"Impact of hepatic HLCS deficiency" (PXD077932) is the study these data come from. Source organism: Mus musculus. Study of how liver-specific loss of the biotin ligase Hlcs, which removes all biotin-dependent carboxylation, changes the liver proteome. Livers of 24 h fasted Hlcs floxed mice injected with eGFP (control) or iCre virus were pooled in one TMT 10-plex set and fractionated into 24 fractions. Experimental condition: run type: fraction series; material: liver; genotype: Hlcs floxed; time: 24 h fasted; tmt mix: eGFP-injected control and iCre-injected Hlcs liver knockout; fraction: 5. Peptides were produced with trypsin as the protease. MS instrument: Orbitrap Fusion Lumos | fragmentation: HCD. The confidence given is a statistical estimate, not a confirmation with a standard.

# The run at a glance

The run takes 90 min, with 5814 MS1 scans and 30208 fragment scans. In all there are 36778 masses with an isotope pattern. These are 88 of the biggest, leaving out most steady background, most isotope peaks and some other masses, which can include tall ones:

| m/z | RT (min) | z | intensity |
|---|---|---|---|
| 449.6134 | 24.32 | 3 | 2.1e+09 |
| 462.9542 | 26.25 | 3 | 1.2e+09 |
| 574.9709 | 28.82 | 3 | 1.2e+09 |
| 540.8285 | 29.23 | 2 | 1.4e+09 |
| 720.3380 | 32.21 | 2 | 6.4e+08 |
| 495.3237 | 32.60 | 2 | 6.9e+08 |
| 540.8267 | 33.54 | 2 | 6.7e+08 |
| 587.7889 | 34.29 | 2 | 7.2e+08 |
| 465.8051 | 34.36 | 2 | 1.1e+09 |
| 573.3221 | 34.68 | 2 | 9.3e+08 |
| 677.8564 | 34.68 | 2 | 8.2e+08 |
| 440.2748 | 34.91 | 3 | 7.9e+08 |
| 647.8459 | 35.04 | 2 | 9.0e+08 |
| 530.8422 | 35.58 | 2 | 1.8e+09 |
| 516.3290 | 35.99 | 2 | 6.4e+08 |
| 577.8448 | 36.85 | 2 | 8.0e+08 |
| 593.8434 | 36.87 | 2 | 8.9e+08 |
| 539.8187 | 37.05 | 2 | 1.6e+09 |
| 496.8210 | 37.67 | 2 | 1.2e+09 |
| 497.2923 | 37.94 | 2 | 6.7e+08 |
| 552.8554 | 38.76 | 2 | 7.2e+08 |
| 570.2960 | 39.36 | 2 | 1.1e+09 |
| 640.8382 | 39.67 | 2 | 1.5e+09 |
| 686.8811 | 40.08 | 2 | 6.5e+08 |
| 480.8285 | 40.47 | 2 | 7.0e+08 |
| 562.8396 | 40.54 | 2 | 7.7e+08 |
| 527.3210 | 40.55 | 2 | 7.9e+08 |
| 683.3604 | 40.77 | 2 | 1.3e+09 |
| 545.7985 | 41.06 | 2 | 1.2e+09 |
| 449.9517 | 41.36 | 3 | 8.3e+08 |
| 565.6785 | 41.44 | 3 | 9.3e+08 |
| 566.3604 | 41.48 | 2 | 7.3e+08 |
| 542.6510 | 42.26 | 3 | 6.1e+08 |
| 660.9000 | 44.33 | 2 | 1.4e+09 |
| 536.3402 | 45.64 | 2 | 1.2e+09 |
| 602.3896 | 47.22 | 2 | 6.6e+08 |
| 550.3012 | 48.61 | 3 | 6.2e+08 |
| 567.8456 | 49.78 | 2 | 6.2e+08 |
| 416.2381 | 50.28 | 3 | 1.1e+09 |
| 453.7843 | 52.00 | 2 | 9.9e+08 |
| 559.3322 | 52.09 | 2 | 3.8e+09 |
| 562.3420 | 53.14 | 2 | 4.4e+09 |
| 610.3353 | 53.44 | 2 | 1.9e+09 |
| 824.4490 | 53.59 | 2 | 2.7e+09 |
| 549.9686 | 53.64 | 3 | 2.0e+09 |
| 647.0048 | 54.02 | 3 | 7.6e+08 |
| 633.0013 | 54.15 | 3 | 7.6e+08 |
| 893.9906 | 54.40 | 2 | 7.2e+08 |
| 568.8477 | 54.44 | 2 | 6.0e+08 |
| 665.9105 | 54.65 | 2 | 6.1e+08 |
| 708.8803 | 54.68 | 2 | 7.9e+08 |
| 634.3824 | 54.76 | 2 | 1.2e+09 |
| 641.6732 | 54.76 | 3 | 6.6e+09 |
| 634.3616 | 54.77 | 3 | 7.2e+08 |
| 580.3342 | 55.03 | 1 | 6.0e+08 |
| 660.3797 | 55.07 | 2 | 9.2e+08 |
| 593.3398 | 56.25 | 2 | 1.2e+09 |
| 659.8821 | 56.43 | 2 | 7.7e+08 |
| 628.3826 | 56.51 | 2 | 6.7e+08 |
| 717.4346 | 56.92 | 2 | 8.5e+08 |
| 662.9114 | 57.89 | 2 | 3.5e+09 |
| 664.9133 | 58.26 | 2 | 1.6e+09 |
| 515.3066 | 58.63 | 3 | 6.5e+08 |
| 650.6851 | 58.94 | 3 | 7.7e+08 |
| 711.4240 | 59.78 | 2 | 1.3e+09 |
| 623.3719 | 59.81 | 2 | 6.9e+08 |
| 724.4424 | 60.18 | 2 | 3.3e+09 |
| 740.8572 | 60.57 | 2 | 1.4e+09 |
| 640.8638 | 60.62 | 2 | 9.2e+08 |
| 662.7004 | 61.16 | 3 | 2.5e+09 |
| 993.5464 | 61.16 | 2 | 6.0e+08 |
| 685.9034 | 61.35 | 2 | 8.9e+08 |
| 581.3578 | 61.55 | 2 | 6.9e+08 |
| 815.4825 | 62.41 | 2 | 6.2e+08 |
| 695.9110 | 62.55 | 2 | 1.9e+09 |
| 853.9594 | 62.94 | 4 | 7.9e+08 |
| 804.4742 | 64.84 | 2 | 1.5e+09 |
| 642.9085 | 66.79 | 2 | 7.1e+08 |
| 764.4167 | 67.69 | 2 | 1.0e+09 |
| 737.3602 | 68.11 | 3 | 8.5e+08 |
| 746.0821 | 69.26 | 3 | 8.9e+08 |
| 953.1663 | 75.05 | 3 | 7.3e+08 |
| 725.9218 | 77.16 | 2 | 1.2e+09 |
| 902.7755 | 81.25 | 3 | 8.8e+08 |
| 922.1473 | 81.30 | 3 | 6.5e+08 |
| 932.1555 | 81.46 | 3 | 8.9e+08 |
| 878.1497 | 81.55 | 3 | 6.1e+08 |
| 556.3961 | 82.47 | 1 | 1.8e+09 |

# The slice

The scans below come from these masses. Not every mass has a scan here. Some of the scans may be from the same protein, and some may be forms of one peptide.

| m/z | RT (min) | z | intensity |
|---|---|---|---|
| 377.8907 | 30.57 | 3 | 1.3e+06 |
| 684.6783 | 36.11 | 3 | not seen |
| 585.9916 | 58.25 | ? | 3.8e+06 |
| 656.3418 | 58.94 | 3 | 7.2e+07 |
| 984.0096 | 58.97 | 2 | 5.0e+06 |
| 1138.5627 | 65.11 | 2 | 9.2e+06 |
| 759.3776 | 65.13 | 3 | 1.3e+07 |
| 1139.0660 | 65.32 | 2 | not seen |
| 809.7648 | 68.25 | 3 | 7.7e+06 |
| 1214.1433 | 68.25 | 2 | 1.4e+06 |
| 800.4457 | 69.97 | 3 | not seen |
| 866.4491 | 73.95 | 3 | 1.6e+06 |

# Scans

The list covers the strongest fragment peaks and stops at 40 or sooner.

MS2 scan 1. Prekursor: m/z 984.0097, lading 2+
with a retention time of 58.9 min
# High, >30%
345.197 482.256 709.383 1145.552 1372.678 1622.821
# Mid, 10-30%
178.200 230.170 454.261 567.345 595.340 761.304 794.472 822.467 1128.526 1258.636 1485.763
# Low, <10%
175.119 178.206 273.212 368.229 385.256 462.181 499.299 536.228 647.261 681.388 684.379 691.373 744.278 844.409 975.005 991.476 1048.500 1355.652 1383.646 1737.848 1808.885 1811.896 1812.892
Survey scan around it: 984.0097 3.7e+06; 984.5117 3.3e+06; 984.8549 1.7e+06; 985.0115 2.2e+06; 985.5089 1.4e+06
Interpretation: (tmt)-DHINLPGFC(cam)GQNPLR
Confidence: 99%
Other possibilities: -
Protein: Purine nucleoside phosphorylase (Pnp, P23492)
Fragment matches:
- y_1, 175.119
- tag ion, 230.170
- b_1, 345.197
- y_3-NH3, 368.229
- y_3, 385.256
- a_2, 454.261
- int PGFC(cam), 462.181
- b_2, 482.256
- y_4, 499.299
- a_3, 567.345
- b_3, 595.340
- int PGFC(cam)GQ, 647.261
- a_4, 681.388
- y_6, 684.379
- b_4-H2O, 691.373
- b_4, 709.383
- a_5, 794.472
- b_5, 822.467
- y_7, 844.409
- precursor-H2O++, 975.005
- y_8, 991.476
- y_9, 1048.500
- y_10-NH3, 1128.526
- y_10, 1145.552
- y_11, 1258.636
- y_12-NH3, 1355.652
- y_12, 1372.678
- y_13, 1485.763
- y_14, 1622.821

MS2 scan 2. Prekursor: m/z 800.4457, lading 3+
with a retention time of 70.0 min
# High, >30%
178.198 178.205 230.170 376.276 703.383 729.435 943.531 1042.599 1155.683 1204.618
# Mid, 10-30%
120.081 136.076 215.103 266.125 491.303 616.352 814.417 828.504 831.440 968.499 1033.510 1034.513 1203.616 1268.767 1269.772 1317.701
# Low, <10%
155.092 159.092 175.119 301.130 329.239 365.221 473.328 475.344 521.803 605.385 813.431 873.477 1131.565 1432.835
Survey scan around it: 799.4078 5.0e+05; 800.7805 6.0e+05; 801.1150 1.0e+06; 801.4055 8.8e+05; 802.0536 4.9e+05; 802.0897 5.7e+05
Interpretation: (tmt)-VTEGLVDVILYHQPDDK(tmt)
Confidence: 99%
Other possibilities: -
Protein: a variant or close relative of Heterogeneous nuclear ribonucleoprotein Q (Syncrip, Q7TMK9)
Fragment matches:
- Y immonium, 136.076
- int VD, 215.103
- tag ion, 230.170
- int HQ, 266.125
- int YH, 301.130
- b_1, 329.239
- y_1, 376.276
- y_2, 491.303
- b_4, 616.352
- y_4, 703.383
- b_5, 729.435
- y_5-H2O, 813.431
- y_5-NH3, 814.417
- b_6, 828.504
- y_5, 831.440
- b_7, 943.531
- y_6, 968.499
- b_8, 1042.599
- y_7, 1131.565
- b_9, 1155.683
- b_10, 1268.767

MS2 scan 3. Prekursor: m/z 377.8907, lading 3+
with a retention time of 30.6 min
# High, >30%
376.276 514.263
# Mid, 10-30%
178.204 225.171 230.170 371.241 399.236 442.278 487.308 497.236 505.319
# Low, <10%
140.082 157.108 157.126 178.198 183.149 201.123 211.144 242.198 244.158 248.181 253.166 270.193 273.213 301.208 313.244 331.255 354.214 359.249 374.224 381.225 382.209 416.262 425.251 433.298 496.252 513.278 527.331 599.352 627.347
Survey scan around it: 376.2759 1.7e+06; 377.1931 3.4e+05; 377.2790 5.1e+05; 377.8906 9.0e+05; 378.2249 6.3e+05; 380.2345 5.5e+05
Interpretation: RIEDLEK(tmt)
Confidence: 98%
Other possibilities: -
Protein: PRKC apoptosis WT1 regulator protein (Pawr, Q925B0)
Fragment matches:
- tag ion, 230.170
- a_2, 242.198
- y_2-H2O++, 244.158
- y_2++, 253.166
- b_2, 270.193
- y_1-NH3, 359.249
- a_3, 371.241
- y_1, 376.276
- b_3-H2O, 381.225
- b_3-NH3, 382.209
- b_3, 399.236
- y_2-H2O, 487.308
- b_4-H2O, 496.252
- b_4-NH3, 497.236
- y_2, 505.319
- b_4, 514.263
- a_5, 599.352
- b_5, 627.347

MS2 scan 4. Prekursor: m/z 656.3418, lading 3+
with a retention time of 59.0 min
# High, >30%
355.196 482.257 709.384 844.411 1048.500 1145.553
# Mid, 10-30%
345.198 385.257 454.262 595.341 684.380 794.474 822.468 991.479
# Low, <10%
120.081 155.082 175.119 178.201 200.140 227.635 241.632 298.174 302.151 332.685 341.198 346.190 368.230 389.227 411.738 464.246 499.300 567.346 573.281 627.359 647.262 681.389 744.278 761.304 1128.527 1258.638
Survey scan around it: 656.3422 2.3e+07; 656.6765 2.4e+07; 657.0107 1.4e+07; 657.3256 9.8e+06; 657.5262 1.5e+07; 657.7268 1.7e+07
Same neutral mass as scan 1, in a different charge state and at about the same time. Recurring here: that scan's y_3, y_4, y_6, y_7, y_8, y_9, y_10 and y_11.
Interpretation: (tmt)-DHINLPGFC(cam)GQNPLR
Confidence: 99%
Other possibilities: -
Protein: Purine nucleoside phosphorylase (Pnp, P23492)
Fragment matches:
- F immonium, 120.081
- int PG, 155.082
- y_1, 175.119
- b_2++, 241.632
- b_3++, 298.174
- int PGF, 302.151
- b_1, 345.198
- b_4-H2O++, 346.190
- b_4++, 355.196
- y_3-NH3, 368.230
- y_3, 385.257
- b_5++, 411.738
- a_2, 454.262
- b_2-H2O, 464.246
- b_2, 482.257
- y_4, 499.300
- a_3, 567.346
- y_10++, 573.281
- b_3, 595.341
- y_5, 627.359
- int PGFC(cam)GQ, 647.262
- a_4, 681.389
- y_6, 684.380
- b_4, 709.384
- a_5, 794.474
- b_5, 822.468
- y_7, 844.411
- y_8, 991.479
- y_9, 1048.500
- y_10-NH3, 1128.527
- y_10, 1145.553
- y_11, 1258.638

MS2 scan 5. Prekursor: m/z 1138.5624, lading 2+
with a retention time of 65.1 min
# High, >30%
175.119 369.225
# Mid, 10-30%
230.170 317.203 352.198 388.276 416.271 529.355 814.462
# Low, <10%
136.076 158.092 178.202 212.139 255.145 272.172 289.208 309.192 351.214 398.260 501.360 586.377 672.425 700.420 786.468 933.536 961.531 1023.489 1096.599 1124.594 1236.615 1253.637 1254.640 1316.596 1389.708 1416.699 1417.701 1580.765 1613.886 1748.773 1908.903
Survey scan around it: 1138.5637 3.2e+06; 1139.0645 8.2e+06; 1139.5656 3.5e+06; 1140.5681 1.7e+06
Interpretation: (tmt)-SVLGNNFYEYYVNDPPR
Confidence: 99%
Other possibilities: -
Protein: GTP cyclohydrolase 1 feedback regulatory protein (Gchfr, P99025)
Fragment matches:
- Y immonium, 136.076
- y_1-NH3, 158.092
- y_1, 175.119
- tag ion, 230.170
- y_2-NH3, 255.145
- y_2, 272.172
- a_1, 289.208
- b_1, 317.203
- y_3-H2O, 351.214
- y_3-NH3, 352.198
- y_3, 369.225
- a_2, 388.276
- b_2-H2O, 398.260
- b_2, 416.271
- a_3, 501.360
- b_3, 529.355
- b_4, 586.377
- a_5, 672.425
- b_5, 700.420
- a_6, 786.468
- b_6, 814.462
- a_7, 933.536
- b_7, 961.531
- y_8, 1023.489
- a_8, 1096.599
- b_8, 1124.594
- b_9-NH3, 1236.615
- b_9, 1253.637
- b_9 13C, 1254.640
- b_10, 1416.699
- b_10 13C, 1417.701

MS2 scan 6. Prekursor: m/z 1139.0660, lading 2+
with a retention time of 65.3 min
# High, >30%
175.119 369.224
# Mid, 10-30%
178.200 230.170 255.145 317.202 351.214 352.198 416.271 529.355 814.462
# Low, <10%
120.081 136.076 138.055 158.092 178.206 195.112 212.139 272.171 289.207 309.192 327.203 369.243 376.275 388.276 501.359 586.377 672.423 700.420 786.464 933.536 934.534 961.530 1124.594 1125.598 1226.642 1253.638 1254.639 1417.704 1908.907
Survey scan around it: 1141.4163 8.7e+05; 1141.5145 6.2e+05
Interpretation: (tmt)-SVLGNNFYEYYVNDPPR isolated at M+1
Confidence: 99%
Other possibilities: -
Protein: GTP cyclohydrolase 1 feedback regulatory protein (Gchfr, P99025)
Fragment matches:
- F immonium, 120.081
- Y immonium, 136.076
- y_1-NH3, 158.092
- y_1, 175.119
- int PP, 195.112
- tag ion, 230.170
- y_2-NH3, 255.145
- y_2, 272.171
- a_1, 289.207
- b_1, 317.202
- y_3-H2O, 351.214
- y_3-NH3, 352.198
- y_3, 369.224
- a_2, 388.276
- b_2, 416.271
- a_3, 501.359
- b_3, 529.355
- b_4, 586.377
- a_5, 672.423
- b_5, 700.420
- a_6, 786.464
- b_6, 814.462
- a_7, 933.536
- a_7 13C, 934.534
- b_7, 961.530
- b_8, 1124.594
- b_8 13C, 1125.598
- b_9, 1253.638
- b_9 13C, 1254.639

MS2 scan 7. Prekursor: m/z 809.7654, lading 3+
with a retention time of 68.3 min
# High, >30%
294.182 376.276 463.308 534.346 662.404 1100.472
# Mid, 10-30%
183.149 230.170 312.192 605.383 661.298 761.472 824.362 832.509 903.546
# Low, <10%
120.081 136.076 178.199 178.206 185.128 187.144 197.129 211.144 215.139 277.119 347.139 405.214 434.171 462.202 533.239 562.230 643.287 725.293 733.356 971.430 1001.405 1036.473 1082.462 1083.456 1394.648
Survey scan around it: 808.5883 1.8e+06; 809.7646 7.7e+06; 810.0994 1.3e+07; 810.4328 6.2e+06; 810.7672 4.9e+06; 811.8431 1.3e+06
Interpretation: VSQM(ox)AQYFEPLTLAAVGAASK(tmt)
Confidence: 99%
Other possibilities: -
Protein: Talin-1 (Tln1, P26039)
Fragment matches:
- F immonium, 120.081
- Y immonium, 136.076
- int PL-CO, 183.149
- int LA, 185.128
- int LT-CO, 187.144
- int LT-H2O, 197.129
- int PL, 211.144
- int LT, 215.139
- tag ion, 230.170
- int FE, 277.119
- int PLT-H2O, 294.182
- int PLT, 312.192
- int QM(ox)A, 347.139
- y_1, 376.276
- int SQM(ox)A, 434.171
- b_4, 462.202
- y_2, 463.308
- b_5, 533.239
- y_3, 534.346
- y_4, 605.383
- b_6-H2O, 643.287
- b_6, 661.298
- y_5, 662.404
- y_6, 761.472
- b_7, 824.362
- y_7, 832.509
- y_8, 903.546
- b_8, 971.430
- b_9-CH4SO, 1036.473
- b_9-H2O, 1082.462
- b_9-NH3, 1083.456
- b_9, 1100.472

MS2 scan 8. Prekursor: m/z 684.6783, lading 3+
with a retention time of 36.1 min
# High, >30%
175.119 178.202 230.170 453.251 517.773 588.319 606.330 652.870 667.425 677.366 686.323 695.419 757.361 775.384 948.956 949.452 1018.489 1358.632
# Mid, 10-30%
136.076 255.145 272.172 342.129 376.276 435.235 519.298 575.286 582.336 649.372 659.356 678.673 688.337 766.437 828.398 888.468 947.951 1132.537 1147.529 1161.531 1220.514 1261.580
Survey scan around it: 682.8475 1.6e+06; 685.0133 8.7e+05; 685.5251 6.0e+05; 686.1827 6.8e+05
Interpretation: (tmt)-STTSAPEDEISNRYPR
Confidence: 99%
Other possibilities: -
Protein: PRKC apoptosis WT1 regulator protein (Pawr, Q925B0)
Fragment matches:
- Y immonium, 136.076
- y_1, 175.119
- tag ion, 230.170
- y_2-NH3, 255.145
- y_2, 272.172
- int PED, 342.129
- y_3, 435.235
- y_7++, 453.251
- y_8++, 517.773
- b_3, 519.298
- y_9++, 575.286
- b_4-H2O, 588.319
- b_4, 606.330
- a_5, 649.372
- b_5-H2O, 659.356
- b_5, 677.366
- precursor-H2O+++, 678.673
- y_11++, 688.337
- y_6-NH3, 775.384
- y_7-NH3, 888.468
- b_8, 1018.489
- y_9-NH3, 1132.537
- b_9, 1147.529
- y_10-NH3, 1261.580
- y_11-NH3, 1358.632

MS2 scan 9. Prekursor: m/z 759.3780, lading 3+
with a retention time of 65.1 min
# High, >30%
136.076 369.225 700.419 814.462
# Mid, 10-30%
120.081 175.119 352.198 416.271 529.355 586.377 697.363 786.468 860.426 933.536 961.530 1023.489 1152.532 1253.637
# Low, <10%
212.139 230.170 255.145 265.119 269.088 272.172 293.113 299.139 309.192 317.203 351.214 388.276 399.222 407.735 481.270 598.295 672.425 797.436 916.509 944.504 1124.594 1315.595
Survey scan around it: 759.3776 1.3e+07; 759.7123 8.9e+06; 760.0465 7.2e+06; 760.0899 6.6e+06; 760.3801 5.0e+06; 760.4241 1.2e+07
Same neutral mass as scan 5, at another charge and at about the same time. Shared peaks include scan 5's b_6, b_7, b_8, b_9, y_1, y_2, y_3 and y_8.
Interpretation: (tmt)-SVLGNNFYEYYVNDPPR
Confidence: 99%
Other possibilities: -
Protein: GTP cyclohydrolase 1 feedback regulatory protein (Gchfr, P99025)
Fragment matches:
- F immonium, 120.081
- Y immonium, 136.076
- y_1, 175.119
- tag ion, 230.170
- y_2-NH3, 255.145
- int YE-CO, 265.119
- y_2, 272.172
- int YE, 293.113
- b_1, 317.203
- y_3-H2O, 351.214
- y_3-NH3, 352.198
- y_3, 369.225
- a_2, 388.276
- b_2, 416.271
- b_3, 529.355
- b_4, 586.377
- y_5, 598.295
- a_5, 672.425
- y_6, 697.363
- b_5, 700.419
- a_6, 786.468
- b_6-NH3, 797.436
- b_6, 814.462
- y_7, 860.426
- a_7, 933.536
- b_7-NH3, 944.504
- b_7, 961.530
- y_8, 1023.489
- b_8, 1124.594
- y_9, 1152.532
- b_9, 1253.637
- y_10, 1315.595

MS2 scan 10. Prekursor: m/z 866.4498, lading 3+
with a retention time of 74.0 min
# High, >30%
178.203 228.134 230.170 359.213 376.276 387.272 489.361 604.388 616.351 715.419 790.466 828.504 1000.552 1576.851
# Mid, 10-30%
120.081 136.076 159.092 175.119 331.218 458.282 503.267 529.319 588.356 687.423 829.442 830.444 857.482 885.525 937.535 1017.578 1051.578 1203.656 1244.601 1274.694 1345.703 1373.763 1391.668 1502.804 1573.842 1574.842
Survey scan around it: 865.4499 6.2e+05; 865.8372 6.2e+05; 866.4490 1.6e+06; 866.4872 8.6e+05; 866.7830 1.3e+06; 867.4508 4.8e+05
Interpretation: (tmt)-GDTLVLGDM(ox)DGNLNFWDLK(tmt)
Confidence: 99%
Other possibilities: -
Protein: WD repeat-containing protein 11 (Wdr11, Q8K1X1)
Fragment matches:
- F immonium, 120.081
- W immonium, 159.092
- int NL, 228.134
- tag ion, 230.170
- y_1, 376.276
- y_2, 489.361
- b_3, 503.267
- a_4, 588.356
- y_3, 604.388
- b_4, 616.351
- a_5, 687.423
- b_5, 715.419
- y_4, 790.466
- b_6, 828.504
- b_7, 885.525
- y_5, 937.535
- b_8, 1000.552
- y_6, 1051.578
- b_10-H2O, 1244.601

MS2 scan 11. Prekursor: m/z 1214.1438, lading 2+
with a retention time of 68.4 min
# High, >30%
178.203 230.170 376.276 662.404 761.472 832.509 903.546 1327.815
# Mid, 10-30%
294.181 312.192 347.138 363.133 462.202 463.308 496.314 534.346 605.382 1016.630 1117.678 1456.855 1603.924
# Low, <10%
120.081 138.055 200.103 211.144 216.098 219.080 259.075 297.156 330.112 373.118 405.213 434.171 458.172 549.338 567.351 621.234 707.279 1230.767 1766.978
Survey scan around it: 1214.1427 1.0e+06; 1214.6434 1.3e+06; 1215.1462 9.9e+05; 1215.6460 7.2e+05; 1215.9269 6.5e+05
The same neutral mass as scan 7, in a different charge state and at about the same time. Recurring here: scan 7's y_1, y_2, y_3, y_4, y_5, y_6, y_7 and y_8.
Interpretation: VSQM(ox)AQYFEPLTLAAVGAASK(tmt)
Confidence: 99%
Other possibilities: -
Protein: Talin-1 (Tln1, P26039)
Fragment matches:
- F immonium, 120.081
- int AQ, 200.103
- int PL, 211.144
- int SQ, 216.098
- int M(ox)A, 219.080
- tag ion, 230.170
- int PLT-H2O, 294.181
- b_3-H2O, 297.156
- int PLT, 312.192
- int QM(ox)A, 347.138
- int SQM(ox), 363.133
- y_1, 376.276
- int SQM(ox)A, 434.171
- b_4, 462.202
- y_2, 463.308
- int PLTLA, 496.314
- y_3, 534.346
- int PLTLAA, 567.351
- y_4, 605.382
- y_5, 662.404
- y_6, 761.472
- y_7, 832.509
- y_8, 903.546
- y_9, 1016.630
- y_10, 1117.678
- y_11, 1230.767
- y_12, 1327.815
- y_13, 1456.855
- y_14, 1603.924
- y_15, 1766.978

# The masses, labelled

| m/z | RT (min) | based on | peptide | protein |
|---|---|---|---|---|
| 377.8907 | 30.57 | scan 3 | RIEDLEK(tmt) | Pawr |
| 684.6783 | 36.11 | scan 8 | (tmt)-STTSAPEDEISNRYPR | Pawr |
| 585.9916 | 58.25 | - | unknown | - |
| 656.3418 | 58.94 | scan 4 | (tmt)-DHINLPGFC(cam)GQNPLR | Pnp |
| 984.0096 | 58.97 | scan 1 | (tmt)-DHINLPGFC(cam)GQNPLR | Pnp |
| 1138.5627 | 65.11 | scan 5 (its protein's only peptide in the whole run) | (tmt)-SVLGNNFYEYYVNDPPR | Gchfr (rests on one peptide) |
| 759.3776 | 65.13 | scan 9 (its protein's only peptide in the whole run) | (tmt)-SVLGNNFYEYYVNDPPR | Gchfr (rests on one peptide) |
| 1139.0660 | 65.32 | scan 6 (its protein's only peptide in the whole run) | (tmt)-SVLGNNFYEYYVNDPPR isolated at M+1 | Gchfr (rests on one peptide) |
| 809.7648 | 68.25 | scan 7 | VSQM(ox)AQYFEPLTLAAVGAASK(tmt) | Tln1 |
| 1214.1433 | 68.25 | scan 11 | VSQM(ox)AQYFEPLTLAAVGAASK(tmt) | Tln1 |
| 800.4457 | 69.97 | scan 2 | (tmt)-VTEGLVDVILYHQPDDK(tmt) | a variant or close relative of Syncrip |
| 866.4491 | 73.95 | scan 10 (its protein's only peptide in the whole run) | (tmt)-GDTLVLGDM(ox)DGNLNFWDLK(tmt) | Wdr11 (rests on one peptide) |

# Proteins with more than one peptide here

- Scans 3 and 8: 2 peptides of PRKC apoptosis WT1 regulator protein (Pawr, Q925B0). These scans cover residues 221-236 and 264-270 of its 333 residues.